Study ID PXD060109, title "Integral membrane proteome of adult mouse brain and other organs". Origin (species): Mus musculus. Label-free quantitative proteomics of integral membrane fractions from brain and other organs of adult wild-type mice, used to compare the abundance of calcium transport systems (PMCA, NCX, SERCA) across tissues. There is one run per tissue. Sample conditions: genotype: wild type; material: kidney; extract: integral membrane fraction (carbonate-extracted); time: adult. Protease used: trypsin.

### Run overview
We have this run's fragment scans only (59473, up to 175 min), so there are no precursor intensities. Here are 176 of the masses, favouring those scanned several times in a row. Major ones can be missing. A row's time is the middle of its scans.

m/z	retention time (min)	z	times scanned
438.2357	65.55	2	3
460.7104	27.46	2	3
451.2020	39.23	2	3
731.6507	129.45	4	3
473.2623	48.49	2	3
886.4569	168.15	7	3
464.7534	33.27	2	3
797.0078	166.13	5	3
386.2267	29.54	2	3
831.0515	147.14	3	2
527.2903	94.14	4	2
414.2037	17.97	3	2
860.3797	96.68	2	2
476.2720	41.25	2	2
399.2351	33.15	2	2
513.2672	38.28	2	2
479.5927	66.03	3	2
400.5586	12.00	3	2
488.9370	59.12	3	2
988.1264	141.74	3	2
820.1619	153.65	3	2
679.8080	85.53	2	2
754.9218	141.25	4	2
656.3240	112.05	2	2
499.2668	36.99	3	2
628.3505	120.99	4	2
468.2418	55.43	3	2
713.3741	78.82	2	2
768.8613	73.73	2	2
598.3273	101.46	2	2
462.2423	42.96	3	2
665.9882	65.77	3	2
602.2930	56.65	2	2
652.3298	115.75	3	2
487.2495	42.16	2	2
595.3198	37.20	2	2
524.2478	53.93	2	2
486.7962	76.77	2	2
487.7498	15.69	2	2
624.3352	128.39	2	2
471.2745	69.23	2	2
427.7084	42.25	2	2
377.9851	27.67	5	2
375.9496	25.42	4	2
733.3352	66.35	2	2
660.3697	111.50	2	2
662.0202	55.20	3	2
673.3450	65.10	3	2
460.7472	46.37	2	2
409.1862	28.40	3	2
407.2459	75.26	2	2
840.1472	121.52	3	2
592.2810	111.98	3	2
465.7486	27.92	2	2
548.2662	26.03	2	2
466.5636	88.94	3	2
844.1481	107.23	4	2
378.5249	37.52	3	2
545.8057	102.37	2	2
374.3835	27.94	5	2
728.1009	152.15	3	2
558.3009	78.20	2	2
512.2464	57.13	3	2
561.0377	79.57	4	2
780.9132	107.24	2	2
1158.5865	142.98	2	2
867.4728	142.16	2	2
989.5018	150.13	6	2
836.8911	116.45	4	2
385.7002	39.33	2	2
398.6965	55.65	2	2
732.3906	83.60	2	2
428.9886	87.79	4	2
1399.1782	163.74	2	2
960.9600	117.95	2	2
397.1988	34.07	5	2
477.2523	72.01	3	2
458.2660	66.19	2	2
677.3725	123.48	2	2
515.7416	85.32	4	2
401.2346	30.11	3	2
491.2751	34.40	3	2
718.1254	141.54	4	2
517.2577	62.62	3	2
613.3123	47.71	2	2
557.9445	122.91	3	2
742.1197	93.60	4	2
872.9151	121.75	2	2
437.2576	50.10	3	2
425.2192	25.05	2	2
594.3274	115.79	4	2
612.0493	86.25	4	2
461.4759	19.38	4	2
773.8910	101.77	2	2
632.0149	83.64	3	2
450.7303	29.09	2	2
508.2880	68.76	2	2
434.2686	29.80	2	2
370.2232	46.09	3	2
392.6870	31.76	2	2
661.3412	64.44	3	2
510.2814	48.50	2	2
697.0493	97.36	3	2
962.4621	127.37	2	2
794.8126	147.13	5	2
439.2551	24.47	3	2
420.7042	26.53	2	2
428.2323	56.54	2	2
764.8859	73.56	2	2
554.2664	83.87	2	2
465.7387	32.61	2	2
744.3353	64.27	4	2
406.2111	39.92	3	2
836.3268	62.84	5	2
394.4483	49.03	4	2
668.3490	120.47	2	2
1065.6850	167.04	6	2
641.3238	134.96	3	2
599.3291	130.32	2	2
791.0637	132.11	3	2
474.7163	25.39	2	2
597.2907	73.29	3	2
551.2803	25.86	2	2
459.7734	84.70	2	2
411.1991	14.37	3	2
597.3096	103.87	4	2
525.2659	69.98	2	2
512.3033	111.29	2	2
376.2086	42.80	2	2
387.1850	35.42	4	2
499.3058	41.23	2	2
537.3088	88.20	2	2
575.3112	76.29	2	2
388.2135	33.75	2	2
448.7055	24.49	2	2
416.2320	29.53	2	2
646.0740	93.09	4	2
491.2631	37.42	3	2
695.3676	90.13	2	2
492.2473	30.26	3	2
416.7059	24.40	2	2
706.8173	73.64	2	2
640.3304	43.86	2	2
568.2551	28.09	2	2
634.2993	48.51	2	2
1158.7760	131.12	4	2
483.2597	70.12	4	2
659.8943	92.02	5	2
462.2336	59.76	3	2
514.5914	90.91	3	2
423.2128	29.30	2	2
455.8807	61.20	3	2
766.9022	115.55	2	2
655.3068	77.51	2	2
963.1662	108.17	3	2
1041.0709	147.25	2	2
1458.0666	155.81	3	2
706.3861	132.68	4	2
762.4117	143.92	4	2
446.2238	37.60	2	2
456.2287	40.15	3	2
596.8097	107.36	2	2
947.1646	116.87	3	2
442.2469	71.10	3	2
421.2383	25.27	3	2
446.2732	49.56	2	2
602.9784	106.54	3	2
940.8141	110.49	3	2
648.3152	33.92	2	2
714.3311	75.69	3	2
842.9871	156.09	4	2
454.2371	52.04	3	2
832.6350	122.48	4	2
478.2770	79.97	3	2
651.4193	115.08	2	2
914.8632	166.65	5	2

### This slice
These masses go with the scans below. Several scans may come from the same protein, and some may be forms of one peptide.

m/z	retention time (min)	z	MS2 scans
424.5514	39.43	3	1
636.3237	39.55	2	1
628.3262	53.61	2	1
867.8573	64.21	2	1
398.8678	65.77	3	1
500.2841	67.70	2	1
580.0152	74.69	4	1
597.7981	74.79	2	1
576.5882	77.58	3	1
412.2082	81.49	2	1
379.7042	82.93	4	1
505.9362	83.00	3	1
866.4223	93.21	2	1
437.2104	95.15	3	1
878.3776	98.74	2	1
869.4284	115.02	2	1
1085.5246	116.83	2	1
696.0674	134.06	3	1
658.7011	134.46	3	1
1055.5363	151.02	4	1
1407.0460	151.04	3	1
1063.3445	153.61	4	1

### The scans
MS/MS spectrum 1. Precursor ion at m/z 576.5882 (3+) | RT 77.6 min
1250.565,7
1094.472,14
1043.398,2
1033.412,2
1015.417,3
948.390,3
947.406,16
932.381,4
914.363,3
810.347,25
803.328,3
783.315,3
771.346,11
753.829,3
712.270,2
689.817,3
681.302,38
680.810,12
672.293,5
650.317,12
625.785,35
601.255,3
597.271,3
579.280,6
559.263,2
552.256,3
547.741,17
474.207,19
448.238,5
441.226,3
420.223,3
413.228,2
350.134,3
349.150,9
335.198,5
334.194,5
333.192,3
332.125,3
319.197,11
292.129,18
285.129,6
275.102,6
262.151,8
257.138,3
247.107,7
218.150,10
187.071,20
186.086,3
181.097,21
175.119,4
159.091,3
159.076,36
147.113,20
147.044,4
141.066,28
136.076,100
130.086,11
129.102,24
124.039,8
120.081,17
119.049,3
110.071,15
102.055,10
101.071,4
Top candidate: GEYQGVFHC[Carbamidomethyl]AMETAK
Assignment confidence: 99%
From: Mitochondrial dicarboxylate carrier (Slc25a10, Q9QZD8)
Fragment assignments:
101.071	Q immonium
102.055	E immonium
110.071	H immonium
120.081	F immonium
129.102	y(1)-H2O
130.086	y(1)-NH3
136.076	Y immonium
147.113	y(1)
159.076	a(2)
186.086	internal QG
187.071	b(2)
218.150	y(2)
292.129	internal YQ
319.197	y(3)
332.125	b(3)-H2O
349.150	internal YQG
350.134	b(3)
441.226	internal GVFH
448.238	y(4)
474.207	y(8)^2
547.741	y(9)^2
579.280	y(5)
597.271	y(10)^2
625.785	y(11)^2
650.317	y(6)
680.810	y(12)-H2O^2
681.302	y(12)-NH3^2
689.817	y(12)^2
771.346	y(13)^2
810.347	y(7)
947.406	y(8)
1094.472	y(9)
1250.565	y(11)

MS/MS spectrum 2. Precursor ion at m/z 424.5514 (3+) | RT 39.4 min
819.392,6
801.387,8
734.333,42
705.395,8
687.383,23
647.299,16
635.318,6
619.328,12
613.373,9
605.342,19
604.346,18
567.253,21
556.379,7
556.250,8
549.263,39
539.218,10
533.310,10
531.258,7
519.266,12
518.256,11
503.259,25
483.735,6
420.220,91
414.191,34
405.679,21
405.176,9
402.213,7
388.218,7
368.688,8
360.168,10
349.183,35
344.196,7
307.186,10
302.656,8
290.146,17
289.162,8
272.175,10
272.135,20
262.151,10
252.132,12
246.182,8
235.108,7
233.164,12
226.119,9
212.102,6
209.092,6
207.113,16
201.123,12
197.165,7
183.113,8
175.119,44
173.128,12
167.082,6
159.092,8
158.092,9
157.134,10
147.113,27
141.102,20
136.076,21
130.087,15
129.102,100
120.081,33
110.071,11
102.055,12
Top candidate: KLFSGATM[Oxidation]ASSR
Assignment confidence: 99%
From: Mitochondrial dicarboxylate carrier (Slc25a10, Q9QZD8)
Fragment assignments:
120.081	F immonium
158.092	y(1)-NH3
175.119	y(1)
262.151	y(2)
344.196	b(7)-H2O^2
349.183	y(3)
402.213	y(4)-H2O
420.220	y(4)
503.259	y(5)-CH4SO
533.310	b(5)
549.263	b(11)^2
567.253	y(5)
604.346	b(6)
687.383	b(7)-H2O
705.395	b(7)
819.392	y(9)-CH4SO

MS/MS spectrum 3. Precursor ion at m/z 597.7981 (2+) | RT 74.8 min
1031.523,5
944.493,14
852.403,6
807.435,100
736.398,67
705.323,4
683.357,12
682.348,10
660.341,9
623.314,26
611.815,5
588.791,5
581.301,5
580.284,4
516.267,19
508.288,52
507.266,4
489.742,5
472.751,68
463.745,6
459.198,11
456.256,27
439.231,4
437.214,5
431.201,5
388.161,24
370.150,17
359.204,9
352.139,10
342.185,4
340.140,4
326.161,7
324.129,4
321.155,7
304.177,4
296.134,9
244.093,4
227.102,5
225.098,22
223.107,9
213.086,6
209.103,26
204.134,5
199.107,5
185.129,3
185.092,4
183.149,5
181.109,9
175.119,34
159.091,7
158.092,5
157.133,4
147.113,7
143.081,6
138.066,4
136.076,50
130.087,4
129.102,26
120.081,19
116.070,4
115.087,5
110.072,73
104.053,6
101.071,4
Top candidate: YSHALDGLYR
Assignment confidence: 99%
From: Mitochondrial dicarboxylate carrier (Slc25a10, Q9QZD8)
Fragment assignments:
110.072	H immonium
136.076	Y immonium
157.133	internal AL-CO
158.092	y(1)-NH3
175.119	y(1)
181.109	internal HA-CO
185.129	internal AL
209.103	internal HA
223.107	a(2)
225.098	internal SH
296.134	internal SHA
321.155	y(2)-NH3
370.150	b(3)-H2O
388.161	b(3)
431.201	a(4)
437.214	internal HALD
459.198	b(4)
463.745	y(8)-H2O^2
472.751	y(8)^2
507.266	y(9)-H2O^2
508.288	y(4)
516.267	y(9)^2
588.791	precursor-H2O^2
623.314	y(5)
736.398	y(6)
807.435	y(7)
944.493	y(8)
1031.523	y(9)

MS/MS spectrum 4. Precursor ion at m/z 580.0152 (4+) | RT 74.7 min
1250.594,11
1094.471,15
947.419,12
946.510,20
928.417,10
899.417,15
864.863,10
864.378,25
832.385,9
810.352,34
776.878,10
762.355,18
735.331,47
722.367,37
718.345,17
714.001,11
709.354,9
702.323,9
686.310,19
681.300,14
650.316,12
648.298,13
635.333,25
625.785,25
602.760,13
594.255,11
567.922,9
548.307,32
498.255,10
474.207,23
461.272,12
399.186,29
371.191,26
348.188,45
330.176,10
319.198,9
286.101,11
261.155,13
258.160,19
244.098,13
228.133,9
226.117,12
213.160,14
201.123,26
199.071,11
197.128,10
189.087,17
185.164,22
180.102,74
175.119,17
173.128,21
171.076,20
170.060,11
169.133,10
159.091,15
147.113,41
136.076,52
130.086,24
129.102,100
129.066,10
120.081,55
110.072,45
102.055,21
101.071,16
Against scan 1, this peptide measures about 589.29 Da heavier. Recurring here: that scan's y(1), y(3), y(6), y(7), y(8), y(8)^2, y(9) and y(11)^2.
Top candidate: LM[Oxidation]NSKGEYQGVFHC[Carbamidomethyl]AMETAK
Assignment confidence: 99%
From: Mitochondrial dicarboxylate carrier (Slc25a10, Q9QZD8)
Fragment assignments:
101.071	Q immonium
102.055	E immonium
110.072	H immonium
120.081	F immonium
129.102	y(1)-H2O
130.086	y(1)-NH3
136.076	Y immonium
147.113	y(1)
197.128	b(2)-CH4SO
201.123	y(2)-NH3
319.198	y(3)
330.176	internal NSK
474.207	y(8)^2
625.785	y(11)^2
648.298	y(17)^3
650.316	y(6)
681.300	y(12)-NH3^2
686.310	y(18)^3
735.331	y(19)^3
810.352	y(7)
864.378	y(15)^2
928.417	y(16)^2
947.419	y(8)
1094.471	y(9)

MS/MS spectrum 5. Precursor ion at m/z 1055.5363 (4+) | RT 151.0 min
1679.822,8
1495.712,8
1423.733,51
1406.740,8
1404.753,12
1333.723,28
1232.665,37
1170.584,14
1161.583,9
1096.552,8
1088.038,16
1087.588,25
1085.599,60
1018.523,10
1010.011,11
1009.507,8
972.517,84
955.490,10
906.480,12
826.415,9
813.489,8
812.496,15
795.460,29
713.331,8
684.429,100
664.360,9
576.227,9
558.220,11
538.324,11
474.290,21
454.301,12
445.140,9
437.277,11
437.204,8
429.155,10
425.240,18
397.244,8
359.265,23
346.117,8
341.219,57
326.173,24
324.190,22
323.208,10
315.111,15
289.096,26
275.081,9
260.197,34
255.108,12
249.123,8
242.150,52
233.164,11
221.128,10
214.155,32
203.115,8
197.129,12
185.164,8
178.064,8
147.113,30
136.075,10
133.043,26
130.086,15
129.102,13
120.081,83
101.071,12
Top candidate: QLVLSTGYLSDNIFTHFVSSFIAGGC[Carbamidomethyl]ATFLC[Carbamidomethyl]QPLDVLK
Assignment confidence: 90%
From: Mitochondrial dicarboxylate carrier (Slc25a10, Q9QZD8)
Fragment assignments:
101.071	a(1)
120.081	F immonium
129.102	y(1)-H2O
130.086	y(1)-NH3
133.043	C(cam) immonium
136.075	Y immonium
147.113	y(1)
214.155	a(2)
221.128	internal FT-CO
242.150	b(2)
249.123	internal FT
260.197	y(2)
275.081	internal GGC[Carbamidomethyl]
289.096	internal C[Carbamidomethyl]Q
323.208	b(3)-H2O
324.190	b(3)-NH3
326.173	internal PLD
341.219	b(3)
346.117	internal AGGC[Carbamidomethyl]
359.265	y(3)
425.240	internal PLDV
437.277	b(4)-NH3
454.301	b(4)
474.290	y(4)
538.324	internal PLDVL
684.429	y(6)
795.460	y(7)-NH3
812.496	y(7)
955.490	y(8)-NH3
972.517	y(8)
1010.011	b(18)-NH3^2
1018.523	b(18)^2
1085.599	y(9)
1096.552	b(20)-H2O^2
1170.584	b(21)-NH3^2
1232.665	y(10)
1333.723	y(11)
1404.753	b(13)

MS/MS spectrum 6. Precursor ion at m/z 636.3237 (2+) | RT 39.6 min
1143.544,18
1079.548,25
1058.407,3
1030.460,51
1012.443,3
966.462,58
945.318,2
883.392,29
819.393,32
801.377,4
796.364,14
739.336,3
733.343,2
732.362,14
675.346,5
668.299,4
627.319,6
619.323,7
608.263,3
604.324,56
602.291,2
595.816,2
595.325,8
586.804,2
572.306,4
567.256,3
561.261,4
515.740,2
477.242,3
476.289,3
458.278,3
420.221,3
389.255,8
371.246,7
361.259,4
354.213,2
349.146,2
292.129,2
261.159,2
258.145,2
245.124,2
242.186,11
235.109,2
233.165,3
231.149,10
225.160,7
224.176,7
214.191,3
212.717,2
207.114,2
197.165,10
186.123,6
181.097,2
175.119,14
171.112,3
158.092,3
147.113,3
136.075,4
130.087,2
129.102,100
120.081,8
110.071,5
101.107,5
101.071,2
Same neutral mass as scan 2, in a different charge state and at about the same time. The peaks in common include scan 2's y(1), y(4) and y(5).
Top candidate: KLFSGATM[Oxidation]ASSR
Assignment confidence: 99%
From: Mitochondrial dicarboxylate carrier (Slc25a10, Q9QZD8)
Fragment assignments:
101.107	a(1)
120.081	F immonium
158.092	y(1)-NH3
175.119	y(1)
214.191	a(2)
224.176	b(2)-H2O
225.160	b(2)-NH3
242.186	b(2)
245.124	y(2)-NH3
292.129	internal FSG
361.259	a(3)
371.246	b(3)-H2O
389.255	b(3)
420.221	y(4)
458.278	b(4)-H2O
476.289	b(4)
515.740	y(10)^2
567.256	y(5)
604.324	precursor-CH4SO^2
627.319	precursor-H2O^2
668.299	y(6)
675.346	y(7)-CH4SO
732.362	y(8)-CH4SO
739.336	y(7)
796.364	y(8)
819.393	y(9)-CH4SO
883.392	y(9)
966.462	y(10)-CH4SO
1012.443	y(10)-H2O
1030.460	y(10)
1079.548	y(11)-CH4SO
1143.544	y(11)

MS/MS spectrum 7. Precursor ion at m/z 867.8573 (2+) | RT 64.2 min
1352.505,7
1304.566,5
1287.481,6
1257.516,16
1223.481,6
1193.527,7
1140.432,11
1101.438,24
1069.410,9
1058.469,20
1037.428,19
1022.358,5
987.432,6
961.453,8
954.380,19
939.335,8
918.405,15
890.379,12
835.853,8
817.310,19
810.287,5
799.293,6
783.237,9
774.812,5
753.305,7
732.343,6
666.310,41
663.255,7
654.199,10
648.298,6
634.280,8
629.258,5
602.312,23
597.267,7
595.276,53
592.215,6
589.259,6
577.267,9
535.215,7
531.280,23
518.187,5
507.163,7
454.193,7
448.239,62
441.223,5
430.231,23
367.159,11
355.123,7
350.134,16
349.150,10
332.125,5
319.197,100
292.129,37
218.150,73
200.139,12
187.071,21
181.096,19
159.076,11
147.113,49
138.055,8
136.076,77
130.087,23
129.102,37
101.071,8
Compared with scan 1, the neutral mass is about 6.96 Da heavier. Recurring here: that scan's b(2), b(3), y(1), y(2), y(3) and y(4). Moved by the same mass, divided by the ion's charge: that scan's y(7) to 817.310, y(8) to 954.380, y(9) to 1101.438, y(11) to 1257.516, y(11)^2 to 629.258.
Top candidate: GEYQGVFHC[Trioxidation]AM[Oxidation]ETAK
Assignment confidence: 90%
From: Mitochondrial dicarboxylate carrier (Slc25a10, Q9QZD8)
Fragment assignments:
101.071	Q immonium
129.102	y(1)-H2O
130.087	y(1)-NH3
136.076	Y immonium
147.113	y(1)
159.076	a(2)
187.071	b(2)
200.139	y(2)-H2O
218.150	y(2)
292.129	internal YQ
319.197	y(3)
332.125	b(3)-H2O
349.150	internal YQG
350.134	b(3)
430.231	y(4)-H2O
441.223	internal GVFH
448.239	y(4)
507.163	internal FHC[Trioxidation]A
518.187	b(5)-NH3
531.280	y(5)-CH4SO
535.215	b(5)
577.267	y(5)-H2O
595.276	y(5)
597.267	y(11)-CH4SO^2
602.312	y(6)-CH4SO
629.258	y(11)^2
634.280	b(6)
648.298	y(6)-H2O
666.310	y(6)
753.305	y(7)-CH4SO
774.812	y(13)^2
799.293	y(7)-H2O
817.310	y(7)
835.853	precursor-CH4SO^2
918.405	b(8)
954.380	y(8)
1037.428	y(9)-CH4SO
1069.410	b(9)
1101.438	y(9)
1140.432	b(10)
1193.527	y(11)-CH4SO
1223.481	b(11)-CH4SO
1257.516	y(11)
1287.481	b(11)

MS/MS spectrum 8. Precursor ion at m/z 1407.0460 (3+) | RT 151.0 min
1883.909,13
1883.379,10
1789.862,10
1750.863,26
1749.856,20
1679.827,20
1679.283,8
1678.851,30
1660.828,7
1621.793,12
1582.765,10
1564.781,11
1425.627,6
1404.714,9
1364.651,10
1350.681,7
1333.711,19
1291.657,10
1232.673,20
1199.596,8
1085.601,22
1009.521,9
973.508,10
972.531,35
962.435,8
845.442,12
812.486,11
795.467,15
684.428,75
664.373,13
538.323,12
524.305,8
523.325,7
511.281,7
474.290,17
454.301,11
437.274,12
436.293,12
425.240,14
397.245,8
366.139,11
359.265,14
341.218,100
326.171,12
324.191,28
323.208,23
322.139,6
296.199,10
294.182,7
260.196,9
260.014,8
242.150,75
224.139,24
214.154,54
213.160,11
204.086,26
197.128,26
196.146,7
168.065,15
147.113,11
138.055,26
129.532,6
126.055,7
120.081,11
Same neutral mass as scan 5, in a different charge state and at about the same time. Shared peaks include that scan's y(2), y(3), y(4), y(6), y(7), y(9), y(10) and y(11).
Top candidate: QLVLSTGYLSDNIFTHFVSSFIAGGC[Carbamidomethyl]ATFLC[Carbamidomethyl]QPLDVLK
Assignment confidence: 99%
From: Mitochondrial dicarboxylate carrier (Slc25a10, Q9QZD8)
Fragment assignments:
120.081	F immonium
147.113	y(1)
213.160	internal LV
214.154	a(2)
224.139	b(2)-H2O
242.150	b(2)
260.196	y(2)
322.139	internal TGY
323.208	b(3)-H2O
324.191	b(3)-NH3
326.171	internal PLD
341.218	b(3)
359.265	y(3)
425.240	internal PLDV
436.293	b(4)-H2O
437.274	b(4)-NH3
454.301	b(4)
474.290	y(4)
523.325	b(5)-H2O
524.305	b(5)-NH3
538.323	internal PLDVL
684.428	y(6)
795.467	y(7)-NH3
812.486	y(7)
845.442	b(8)-NH3
1009.521	b(18)-H2O^2
1085.601	y(9)
1232.673	y(10)
1291.657	b(12)
1333.711	y(11)
1564.781	y(13)
1621.793	y(14)
1660.828	y(15)-H2O
1749.856	y(16)
1750.863	y(16) iso1

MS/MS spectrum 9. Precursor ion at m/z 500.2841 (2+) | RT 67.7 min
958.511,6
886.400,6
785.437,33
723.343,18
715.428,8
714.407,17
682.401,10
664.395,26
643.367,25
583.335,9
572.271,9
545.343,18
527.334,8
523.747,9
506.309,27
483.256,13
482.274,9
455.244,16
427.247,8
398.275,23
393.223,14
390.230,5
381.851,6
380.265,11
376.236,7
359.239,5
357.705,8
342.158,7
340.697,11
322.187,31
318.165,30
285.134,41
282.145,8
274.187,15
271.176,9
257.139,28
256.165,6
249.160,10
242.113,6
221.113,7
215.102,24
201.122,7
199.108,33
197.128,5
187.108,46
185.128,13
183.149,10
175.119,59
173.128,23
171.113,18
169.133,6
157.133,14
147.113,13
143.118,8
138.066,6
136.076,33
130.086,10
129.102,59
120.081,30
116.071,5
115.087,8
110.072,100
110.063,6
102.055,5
Top candidate: HFGIKVPTT
Assignment confidence: 99%
From: Mitochondrial dicarboxylate carrier (Slc25a10, Q9QZD8)
Fragment assignments:
102.055	y(1)-H2O
110.072	H immonium
120.081	F immonium
221.113	y(2)
257.139	a(2)
285.134	b(2)
318.165	y(3)
342.158	b(3)
390.230	b(7)^2
398.275	internal GIKV
427.247	a(4)
455.244	b(4)
583.335	b(5)
664.395	b(6)-H2O
682.401	b(6)
715.428	y(7)

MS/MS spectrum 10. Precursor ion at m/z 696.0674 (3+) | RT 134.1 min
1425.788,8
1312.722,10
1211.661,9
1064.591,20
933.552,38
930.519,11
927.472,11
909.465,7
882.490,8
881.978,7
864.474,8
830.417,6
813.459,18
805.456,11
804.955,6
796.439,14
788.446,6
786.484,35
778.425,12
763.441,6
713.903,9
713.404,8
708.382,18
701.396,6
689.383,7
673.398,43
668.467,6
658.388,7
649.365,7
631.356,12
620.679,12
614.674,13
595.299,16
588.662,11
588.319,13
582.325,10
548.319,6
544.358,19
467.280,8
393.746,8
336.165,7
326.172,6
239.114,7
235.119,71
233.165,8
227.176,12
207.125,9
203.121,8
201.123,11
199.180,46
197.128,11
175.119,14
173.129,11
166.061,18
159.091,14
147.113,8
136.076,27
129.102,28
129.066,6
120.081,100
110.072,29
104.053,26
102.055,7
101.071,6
Top candidate: LIPHTVLTFMFLEQLRK
Assignment confidence: 99%
From: Mitochondrial dicarboxylate carrier (Slc25a10, Q9QZD8)
Fragment assignments:
101.071	Q immonium
102.055	E immonium
104.053	M immonium
110.072	H immonium
120.081	F immonium
129.102	y(1)-H2O
147.113	y(1)
173.129	internal TV-CO
199.180	a(2)
201.123	internal TV
207.125	internal PH-CO
227.176	b(2)
235.119	internal PH
239.114	internal HT
336.165	internal PHT
393.746	y(6)^2
467.280	y(7)^2
544.358	y(4)
548.319	internal PHTVL
620.679	y(15)^3
649.365	internal PHTVLT
673.398	y(5)
713.404	y(11)^2
713.903	y(11)^2 iso1
786.484	y(6)
813.459	y(13)^2
930.519	y(15)^2
933.552	y(7)
1064.591	y(8)
1211.661	y(9)
1312.722	y(10)
1425.788	y(11)

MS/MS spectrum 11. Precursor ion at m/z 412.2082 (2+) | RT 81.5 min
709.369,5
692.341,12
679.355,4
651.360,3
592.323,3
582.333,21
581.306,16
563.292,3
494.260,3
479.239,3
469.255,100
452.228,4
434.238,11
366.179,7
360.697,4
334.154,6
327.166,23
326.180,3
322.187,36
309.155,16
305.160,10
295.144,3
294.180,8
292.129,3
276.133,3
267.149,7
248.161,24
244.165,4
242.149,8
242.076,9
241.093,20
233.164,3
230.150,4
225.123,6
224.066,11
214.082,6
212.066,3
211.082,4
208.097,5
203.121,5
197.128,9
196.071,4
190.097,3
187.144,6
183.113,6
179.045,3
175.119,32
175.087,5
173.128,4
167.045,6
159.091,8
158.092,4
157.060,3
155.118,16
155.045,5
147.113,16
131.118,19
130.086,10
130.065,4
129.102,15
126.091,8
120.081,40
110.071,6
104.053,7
Top candidate: GN[Ammonia-loss]SLFFR
Assignment confidence: 75%
From: Mitochondrial carrier homolog 2 (Mtch2, Q791V5), if the peptide is right
Fragment assignments:
120.081	F immonium
155.045	b(2)
158.092	y(1)-NH3
175.119	y(1)
214.082	a(3)
224.066	b(3)-H2O
242.076	b(3)
267.149	internal FF-CO
295.144	internal FF
305.160	y(2)-NH3
322.187	y(2)
326.180	y(5)-H2O^2
452.228	y(3)-NH3
469.255	y(3)
582.333	y(4)
651.360	y(5)-H2O

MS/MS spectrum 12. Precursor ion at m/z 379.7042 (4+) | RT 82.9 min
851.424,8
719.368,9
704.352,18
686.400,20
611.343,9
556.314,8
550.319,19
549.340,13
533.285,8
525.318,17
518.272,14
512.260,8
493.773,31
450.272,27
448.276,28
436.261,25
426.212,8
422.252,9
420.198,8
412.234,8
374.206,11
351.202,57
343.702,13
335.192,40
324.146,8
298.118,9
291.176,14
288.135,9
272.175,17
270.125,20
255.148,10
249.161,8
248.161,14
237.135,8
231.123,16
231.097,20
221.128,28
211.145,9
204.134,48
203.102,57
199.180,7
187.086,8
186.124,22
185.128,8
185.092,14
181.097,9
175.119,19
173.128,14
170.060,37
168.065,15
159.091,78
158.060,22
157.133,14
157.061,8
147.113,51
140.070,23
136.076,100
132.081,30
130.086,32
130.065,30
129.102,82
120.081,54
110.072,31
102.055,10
Top candidate: TEWLDGKHVVFGK
Assignment confidence: 99%
From: Peptidyl-prolyl cis-trans isomerase A (Ppia, P17742)
Fragment assignments:
102.055	E immonium
110.072	H immonium
120.081	F immonium
129.102	y(1)-H2O
130.086	y(1)-NH3
147.113	y(1)
159.091	W immonium
186.124	y(2)-H2O
203.102	a(2)
204.134	y(2)
231.097	b(2)
237.135	internal HV
291.176	y(8)^3
335.192	y(6)-NH3^2
343.702	y(6)^2
351.202	y(3)
422.252	internal GKHV
436.261	y(8)^2
450.272	y(4)
493.773	y(9)^2
549.340	y(5)
550.319	y(10)^2
686.400	y(6)
Likely co-fragmented peptide: KWPLYLSTK (3+, m/z 379.22): y(2) 248.161, b(3) 412.234, y(4) 448.276, b(4) 525.318, y(5) 611.343

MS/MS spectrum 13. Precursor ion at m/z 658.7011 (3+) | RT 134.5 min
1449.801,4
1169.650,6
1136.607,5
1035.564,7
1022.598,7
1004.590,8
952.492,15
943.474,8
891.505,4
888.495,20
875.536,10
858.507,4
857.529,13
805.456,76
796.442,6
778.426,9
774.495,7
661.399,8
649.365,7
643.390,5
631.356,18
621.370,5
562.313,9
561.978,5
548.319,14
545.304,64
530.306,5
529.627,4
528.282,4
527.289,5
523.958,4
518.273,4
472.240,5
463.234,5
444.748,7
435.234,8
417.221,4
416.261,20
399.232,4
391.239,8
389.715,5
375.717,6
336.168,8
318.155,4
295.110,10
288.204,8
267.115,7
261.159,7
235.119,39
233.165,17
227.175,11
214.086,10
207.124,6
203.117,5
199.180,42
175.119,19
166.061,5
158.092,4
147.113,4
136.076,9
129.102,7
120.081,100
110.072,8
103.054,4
Top candidate: LIPHTVLTFM[Oxidation]FLEQLR
Assignment confidence: 99%
From: Mitochondrial dicarboxylate carrier (Slc25a10, Q9QZD8)
Fragment assignments:
110.072	H immonium
120.081	F immonium
158.092	y(1)-NH3
175.119	y(1)
199.180	a(2)
207.124	internal PH-CO
227.175	b(2)
233.165	internal FL-CO
235.119	internal PH
261.159	internal FL
267.115	internal FM[Oxidation]-CO
288.204	y(2)
295.110	internal FM[Oxidation]
318.155	internal PHT-H2O
336.168	internal PHT
399.232	y(3)-NH3
416.261	y(3)
435.234	internal PHTV
527.289	y(4)-H2O
528.282	y(4)-NH3
545.304	y(4)
548.319	internal PHTVL
643.390	b(6)-H2O
649.365	internal PHTVLT
661.399	b(6)
774.495	b(7)
805.456	y(6)
857.529	b(8)-H2O
875.536	b(8)
888.495	y(7)-CH4SO
952.492	y(7)
1004.590	b(9)-H2O
1022.598	b(9)
1035.564	y(8)-CH4SO
1136.607	y(9)-CH4SO
1169.650	b(10)
1449.801	y(12)-CH4SO

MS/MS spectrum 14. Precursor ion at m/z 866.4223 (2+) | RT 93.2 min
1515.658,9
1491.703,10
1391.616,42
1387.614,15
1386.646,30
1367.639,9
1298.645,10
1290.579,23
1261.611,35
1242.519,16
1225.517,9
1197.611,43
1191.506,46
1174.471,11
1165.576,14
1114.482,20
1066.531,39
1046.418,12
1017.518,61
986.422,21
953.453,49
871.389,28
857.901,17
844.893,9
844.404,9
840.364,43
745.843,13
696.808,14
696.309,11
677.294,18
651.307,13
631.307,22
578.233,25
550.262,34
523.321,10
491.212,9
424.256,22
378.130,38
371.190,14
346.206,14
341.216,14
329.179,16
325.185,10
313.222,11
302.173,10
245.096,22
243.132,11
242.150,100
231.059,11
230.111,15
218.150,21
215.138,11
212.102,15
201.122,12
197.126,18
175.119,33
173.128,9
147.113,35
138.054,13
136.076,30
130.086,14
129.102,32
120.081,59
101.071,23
Top candidate: GALVTVGQLSC[Carbamidomethyl]YDQAK, carrying a sodium ion in place of a proton (+21.982 Da) at an undetermined site
Assignment confidence: 40%
From: Mitochondrial dicarboxylate carrier (Slc25a10, Q9QZD8), if the peptide is right
Fragment assignments:
101.071	a(2)
129.102	y(1)-H2O
130.086	y(1)-NH3
136.076	Y immonium
147.113	y(1)
201.122	y(2)-NH3
218.150	y(2)
242.150	b(3)
313.222	a(4)
329.179	y(3)-NH3
341.216	b(4)
346.206	y(3)
424.256	b(5)-H2O
523.321	b(6)-H2O
696.309	y(12)^2
696.808	y(12)^2 iso1
745.843	y(13)^2
857.901	precursor-NH3^2
1174.471	y(10)-NH3
1191.506	y(10)
1290.579	y(11)
1386.646	b(13)
1391.616	y(12)

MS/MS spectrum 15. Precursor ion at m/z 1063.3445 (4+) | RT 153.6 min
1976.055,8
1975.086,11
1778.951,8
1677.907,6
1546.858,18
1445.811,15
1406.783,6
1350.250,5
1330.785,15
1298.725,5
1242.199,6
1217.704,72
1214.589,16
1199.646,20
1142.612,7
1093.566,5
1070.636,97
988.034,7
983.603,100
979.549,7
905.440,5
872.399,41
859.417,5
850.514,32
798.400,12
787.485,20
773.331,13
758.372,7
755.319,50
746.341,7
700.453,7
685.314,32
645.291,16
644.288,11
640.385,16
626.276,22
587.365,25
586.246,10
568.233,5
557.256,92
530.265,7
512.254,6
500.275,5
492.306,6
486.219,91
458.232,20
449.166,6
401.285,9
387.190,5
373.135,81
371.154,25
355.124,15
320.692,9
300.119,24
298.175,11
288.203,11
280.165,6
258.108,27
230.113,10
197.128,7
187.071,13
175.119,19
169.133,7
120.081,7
Top candidate: [Acetyl]-ADAASQVLLGSGLTILSQPLMYVKVLIQVGYEPLPPTIGR
Assignment confidence: 90%
From: Mitochondrial carrier homolog 2 (Mtch2, Q791V5)
Fragment assignments:
175.119	y(1)
300.119	b(3)
320.692	y(6)^2
371.154	b(4)
568.233	b(6)-H2O
586.246	b(6)
640.385	y(6)
685.314	b(7)
798.400	b(8)
850.514	y(8)
979.549	y(9)
1142.612	y(10)
1199.646	y(11)
1242.199	y(22)^2
1298.725	y(12)

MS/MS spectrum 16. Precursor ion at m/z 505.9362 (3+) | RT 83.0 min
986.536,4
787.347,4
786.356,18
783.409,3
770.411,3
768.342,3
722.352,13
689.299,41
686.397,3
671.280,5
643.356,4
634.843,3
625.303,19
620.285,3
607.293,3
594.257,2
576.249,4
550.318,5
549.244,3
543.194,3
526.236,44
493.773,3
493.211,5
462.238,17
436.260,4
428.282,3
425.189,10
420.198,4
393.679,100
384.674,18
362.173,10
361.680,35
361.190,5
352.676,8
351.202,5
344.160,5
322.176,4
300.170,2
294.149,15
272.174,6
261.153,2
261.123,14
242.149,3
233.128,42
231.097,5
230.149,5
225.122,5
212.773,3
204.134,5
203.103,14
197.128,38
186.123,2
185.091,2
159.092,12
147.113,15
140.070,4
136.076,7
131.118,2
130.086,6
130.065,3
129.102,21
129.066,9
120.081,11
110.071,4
The same neutral mass as scan 12, at another charge and at about the same time. Shared peaks include that scan's b(2), y(1), y(2), y(3), y(6), y(8)^2, y(9)^2 and y(10)^2.
Top candidate: TEWLDGKHVVFGK
Assignment confidence: 99%
From: Peptidyl-prolyl cis-trans isomerase A (Ppia, P17742)
Fragment assignments:
110.071	H immonium
120.081	F immonium
129.102	y(1)-H2O
130.086	y(1)-NH3
147.113	y(1)
159.092	W immonium
186.123	y(2)-H2O
203.103	a(2)
204.134	y(2)
231.097	b(2)
351.202	y(3)
436.260	y(8)^2
493.773	y(9)^2
550.318	y(10)^2
634.843	y(11)-NH3^2
643.356	y(11)^2
686.397	y(6)
986.536	y(9)

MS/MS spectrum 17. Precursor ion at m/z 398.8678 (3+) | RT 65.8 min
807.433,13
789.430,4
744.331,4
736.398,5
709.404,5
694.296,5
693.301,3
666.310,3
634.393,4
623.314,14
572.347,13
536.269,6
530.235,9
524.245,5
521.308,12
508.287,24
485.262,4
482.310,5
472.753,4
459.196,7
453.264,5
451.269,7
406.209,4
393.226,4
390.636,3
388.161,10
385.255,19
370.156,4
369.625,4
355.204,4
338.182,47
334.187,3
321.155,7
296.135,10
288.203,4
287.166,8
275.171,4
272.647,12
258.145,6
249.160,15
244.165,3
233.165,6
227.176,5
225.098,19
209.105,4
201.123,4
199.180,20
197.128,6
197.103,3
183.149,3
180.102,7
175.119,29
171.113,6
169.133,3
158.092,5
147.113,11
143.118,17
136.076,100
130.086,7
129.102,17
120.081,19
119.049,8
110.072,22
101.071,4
Same neutral mass as scan 3, at another charge, but 9 min earlier. Recurring here: scan 3's b(3), b(4), y(1), y(4), y(5), y(6), y(7) and y(8)^2.
Top candidate: YSHALDGLYR
Assignment confidence: 99%
From: Mitochondrial dicarboxylate carrier (Slc25a10, Q9QZD8)
Fragment assignments:
110.072	H immonium
136.076	Y immonium
143.118	internal GL-CO
158.092	y(1)-NH3
171.113	internal GL
175.119	y(1)
197.103	internal SH-CO
209.105	internal HA
225.098	internal SH
296.135	internal SHA
321.155	y(2)-NH3
338.182	y(2)
388.161	b(3)
451.269	y(3)
459.196	b(4)
472.753	y(8)^2
508.287	y(4)
623.314	y(5)
736.398	y(6)
744.331	b(7)
789.430	y(7)-H2O
807.433	y(7)

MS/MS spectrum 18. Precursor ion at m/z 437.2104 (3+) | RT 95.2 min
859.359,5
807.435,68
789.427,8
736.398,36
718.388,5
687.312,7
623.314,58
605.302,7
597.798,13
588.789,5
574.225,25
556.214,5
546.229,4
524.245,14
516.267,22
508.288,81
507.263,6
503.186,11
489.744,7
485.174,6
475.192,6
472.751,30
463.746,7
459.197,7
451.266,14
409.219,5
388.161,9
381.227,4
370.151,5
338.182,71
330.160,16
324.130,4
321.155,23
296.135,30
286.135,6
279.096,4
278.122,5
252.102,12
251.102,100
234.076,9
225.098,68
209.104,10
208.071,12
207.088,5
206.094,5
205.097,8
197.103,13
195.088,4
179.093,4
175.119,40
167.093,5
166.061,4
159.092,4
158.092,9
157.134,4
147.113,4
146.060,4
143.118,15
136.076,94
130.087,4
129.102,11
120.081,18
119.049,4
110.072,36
Relative to scan 3, this peptide measures about 115.03 Da heavier. Shared peaks include that scan's y(1), y(4), y(5), y(6), y(7), y(8)^2 and y(9)^2. Moved by the same mass: scan 3's b(3) to 503.186 (b(4) here), b(4) to 574.225 (b(5) here).
Top candidate: N[Deamidated]YSHALDGLYR
Assignment confidence: 99%
From: Mitochondrial dicarboxylate carrier (Slc25a10, Q9QZD8)
Fragment assignments:
110.072	H immonium
136.076	Y immonium
158.092	y(1)-NH3
175.119	y(1)
197.103	internal SH-CO
207.088	internal SH-H2O
209.104	internal HA
225.098	internal SH
251.102	a(2)
278.122	internal SHA-H2O
279.096	b(2)
296.135	internal SHA
321.155	y(2)-NH3
338.182	y(2)
370.151	internal YSH-H2O
388.161	internal YSH
409.219	internal SHAL
451.266	y(3)
459.197	internal YSHA
463.746	y(8)-H2O^2
472.751	y(8)^2
475.192	a(4)
485.174	b(4)-H2O
503.186	b(4)
507.263	y(9)-H2O^2
508.288	y(4)
516.267	y(9)^2
546.229	a(5)
556.214	b(5)-H2O
574.225	b(5)
588.789	y(10)-H2O^2
597.798	y(10)^2
605.302	y(5)-H2O
623.314	y(5)
687.312	b(6)
718.388	y(6)-H2O
736.398	y(6)
789.427	y(7)-H2O
807.435	y(7)
859.359	b(8)

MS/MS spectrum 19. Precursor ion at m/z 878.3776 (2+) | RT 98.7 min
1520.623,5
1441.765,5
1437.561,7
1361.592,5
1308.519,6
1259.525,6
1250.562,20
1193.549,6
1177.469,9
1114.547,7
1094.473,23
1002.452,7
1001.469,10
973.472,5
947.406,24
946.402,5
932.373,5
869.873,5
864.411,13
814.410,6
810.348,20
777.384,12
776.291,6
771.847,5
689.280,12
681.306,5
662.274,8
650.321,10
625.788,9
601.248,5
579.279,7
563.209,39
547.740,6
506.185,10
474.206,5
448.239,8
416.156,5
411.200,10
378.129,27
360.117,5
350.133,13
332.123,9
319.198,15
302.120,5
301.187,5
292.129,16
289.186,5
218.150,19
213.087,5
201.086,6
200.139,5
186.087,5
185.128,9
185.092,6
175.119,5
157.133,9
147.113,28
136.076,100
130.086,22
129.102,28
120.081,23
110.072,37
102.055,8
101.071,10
Relative to scan 1, the neutral mass is about 28.00 Da heavier. Recurring here: scan 1's y(6), y(7), y(8), y(8)^2, y(9), y(9)^2, y(11) and y(11)^2. Moved by the same mass: scan 1's b(3) to 378.129.
Top candidate: [Formyl]-GEYQGVFHC[Carbamidomethyl]AMETAK
Assignment confidence: 85%
From: Mitochondrial dicarboxylate carrier (Slc25a10, Q9QZD8)
Fragment assignments:
101.071	Q immonium
102.055	E immonium
110.072	H immonium
120.081	F immonium
129.102	y(1)-H2O
130.086	y(1)-NH3
136.076	Y immonium
147.113	y(1)
186.087	internal QG
200.139	y(2)-H2O
218.150	y(2)
292.129	internal YQ
301.187	y(3)-H2O
319.198	y(3)
350.133	a(3)
360.117	b(3)-H2O
378.129	b(3)
448.239	y(4)
474.206	y(8)^2
506.185	b(4)
547.740	y(9)^2
563.209	b(5)
579.279	y(5)
625.788	y(11)^2
650.321	y(6)
662.274	b(6)
681.306	y(12)-NH3^2
810.348	y(7)
946.402	b(8)
947.406	y(8)
1094.473	y(9)
1177.469	b(10)
1193.549	y(10)
1250.562	y(11)
1308.519	b(11)
1361.592	y(12)-NH3
1437.561	b(12)

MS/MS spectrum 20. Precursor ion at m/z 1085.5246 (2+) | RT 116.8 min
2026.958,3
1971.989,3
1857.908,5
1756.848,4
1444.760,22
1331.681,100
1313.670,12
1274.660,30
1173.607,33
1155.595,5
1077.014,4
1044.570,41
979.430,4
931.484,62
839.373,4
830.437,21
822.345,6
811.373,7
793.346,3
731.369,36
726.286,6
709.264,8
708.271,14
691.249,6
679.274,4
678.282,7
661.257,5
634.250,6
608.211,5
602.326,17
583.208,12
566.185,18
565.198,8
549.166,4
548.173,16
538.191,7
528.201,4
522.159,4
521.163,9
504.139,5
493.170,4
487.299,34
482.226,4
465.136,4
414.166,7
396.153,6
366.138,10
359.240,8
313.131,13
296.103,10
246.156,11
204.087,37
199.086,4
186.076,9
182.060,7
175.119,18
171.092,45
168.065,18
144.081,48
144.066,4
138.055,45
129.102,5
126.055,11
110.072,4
Top candidate: none found

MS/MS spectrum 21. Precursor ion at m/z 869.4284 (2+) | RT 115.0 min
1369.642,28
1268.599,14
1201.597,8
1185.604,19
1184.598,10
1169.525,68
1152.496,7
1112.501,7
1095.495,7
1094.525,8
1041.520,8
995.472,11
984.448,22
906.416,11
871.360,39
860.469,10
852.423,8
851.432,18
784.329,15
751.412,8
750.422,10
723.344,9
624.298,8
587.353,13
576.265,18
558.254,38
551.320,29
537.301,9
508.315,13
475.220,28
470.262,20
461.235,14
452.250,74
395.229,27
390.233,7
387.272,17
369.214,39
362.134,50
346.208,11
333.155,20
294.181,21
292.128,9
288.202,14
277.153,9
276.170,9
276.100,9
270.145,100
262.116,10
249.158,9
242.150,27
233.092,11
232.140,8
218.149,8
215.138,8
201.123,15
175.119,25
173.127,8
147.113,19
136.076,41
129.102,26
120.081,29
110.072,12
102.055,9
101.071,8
Top candidate: [Formyl]-GALVTVGQLSC[Carbamidomethyl]YDQAK
Assignment confidence: 85%
From: Mitochondrial dicarboxylate carrier (Slc25a10, Q9QZD8)
Fragment assignments:
101.071	Q immonium
129.102	y(1)-H2O
136.076	Y immonium
147.113	y(1)
201.123	y(2)-NH3
218.149	y(2)
242.150	a(3)
270.145	b(3)
346.208	y(3)
369.214	b(4)
452.250	b(5)-H2O
461.235	y(4)
470.262	b(5)
551.320	b(6)-H2O
576.265	y(10)-H2O^2
624.298	y(5)
784.329	y(6)
871.360	y(7)
984.448	y(8)
1112.501	y(9)
1152.496	y(10)-NH3
1169.525	y(10)
1268.599	y(11)
1369.642	y(12)

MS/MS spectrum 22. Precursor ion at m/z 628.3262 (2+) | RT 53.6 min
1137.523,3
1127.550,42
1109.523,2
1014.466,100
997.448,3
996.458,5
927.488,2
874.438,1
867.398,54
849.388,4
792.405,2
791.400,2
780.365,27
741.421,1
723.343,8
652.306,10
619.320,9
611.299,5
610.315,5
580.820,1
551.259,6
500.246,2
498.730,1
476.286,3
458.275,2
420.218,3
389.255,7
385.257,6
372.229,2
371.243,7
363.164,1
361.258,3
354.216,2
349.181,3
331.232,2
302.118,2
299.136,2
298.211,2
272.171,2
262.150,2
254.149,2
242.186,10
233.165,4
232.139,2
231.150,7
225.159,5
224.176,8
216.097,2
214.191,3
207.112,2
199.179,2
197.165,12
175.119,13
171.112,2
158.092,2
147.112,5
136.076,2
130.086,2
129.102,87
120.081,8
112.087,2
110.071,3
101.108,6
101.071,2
Relative to scan 2, this peptide measures about 15.99 Da lighter. The peaks in common include scan 2's y(1), y(2), y(3) and y(4). Moved by the same mass: scan 2's y(5) to 551.259.
Top candidate: KLFSGATMASSR
Assignment confidence: 99%
From: Mitochondrial dicarboxylate carrier (Slc25a10, Q9QZD8)
Fragment assignments:
101.108	a(1)
112.087	R-NH3 immonium
120.081	F immonium
158.092	y(1)-NH3
175.119	y(1)
214.191	a(2)
216.097	internal SGA
224.176	b(2)-H2O
225.159	b(2)-NH3
242.186	b(2)
262.150	y(2)
349.181	y(3)
361.258	a(3)
363.164	internal FSGA
371.243	b(3)-H2O
372.229	b(3)-NH3
389.255	b(3)
420.218	y(4)
458.275	b(4)-H2O
476.286	b(4)
498.730	y(10)-H2O^2
551.259	y(5)
619.320	precursor-H2O^2
652.306	y(6)
723.343	y(7)
780.365	y(8)
849.388	y(9)-H2O
867.398	y(9)
996.458	y(10)-H2O
1014.466	y(10)
1127.550	y(11)

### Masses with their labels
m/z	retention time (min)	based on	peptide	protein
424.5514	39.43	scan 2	KLFSGATM[Oxidation]ASSR	Slc25a10
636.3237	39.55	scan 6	KLFSGATM[Oxidation]ASSR	Slc25a10
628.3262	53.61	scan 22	KLFSGATMASSR	Slc25a10
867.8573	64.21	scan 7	GEYQGVFHC[Trioxidation]AM[Oxidation]ETAK	Slc25a10
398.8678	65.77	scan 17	YSHALDGLYR	Slc25a10
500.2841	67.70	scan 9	HFGIKVPTT	Slc25a10
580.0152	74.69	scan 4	LM[Oxidation]NSKGEYQGVFHC[Carbamidomethyl]AMETAK	Slc25a10
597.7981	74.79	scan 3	YSHALDGLYR	Slc25a10
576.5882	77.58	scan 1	GEYQGVFHC[Carbamidomethyl]AMETAK	Slc25a10
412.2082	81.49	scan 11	GN[Ammonia-loss]SLFFR (uncertain)	Mtch2, if the peptide is right
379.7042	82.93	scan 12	TEWLDGKHVVFGK	Ppia
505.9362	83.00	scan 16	TEWLDGKHVVFGK	Ppia
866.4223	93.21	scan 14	GALVTVGQLSC[Carbamidomethyl]YDQAK, carrying a sodium ion in place of a proton (+21.982 Da) at an undetermined site (only a guess)	Slc25a10, if the peptide is right
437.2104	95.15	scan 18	N[Deamidated]YSHALDGLYR	Slc25a10
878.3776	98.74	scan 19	[Formyl]-GEYQGVFHC[Carbamidomethyl]AMETAK	Slc25a10
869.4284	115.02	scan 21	[Formyl]-GALVTVGQLSC[Carbamidomethyl]YDQAK	Slc25a10
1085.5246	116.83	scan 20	no label	-
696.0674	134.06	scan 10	LIPHTVLTFMFLEQLRK	Slc25a10
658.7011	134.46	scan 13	LIPHTVLTFM[Oxidation]FLEQLR	Slc25a10
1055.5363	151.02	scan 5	QLVLSTGYLSDNIFTHFVSSFIAGGC[Carbamidomethyl]ATFLC[Carbamidomethyl]QPLDVLK	Slc25a10
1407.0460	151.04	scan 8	QLVLSTGYLSDNIFTHFVSSFIAGGC[Carbamidomethyl]ATFLC[Carbamidomethyl]QPLDVLK	Slc25a10
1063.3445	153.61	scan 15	[Acetyl]-ADAASQVLLGSGLTILSQPLMYVKVLIQVGYEPLPPTIGR	Mtch2

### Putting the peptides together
- Scans 1, 2, 3, 4, 5, 6, 7, 8, 9, 10, 13, 17, 18, 19, 21 and 22: 10 peptides of Mitochondrial dicarboxylate carrier (Slc25a10, Q9QZD8). These scans cover residues 139-149, 158-223, 226-245 and 262-287 of its 287 residues. Scan 14 may belong here too.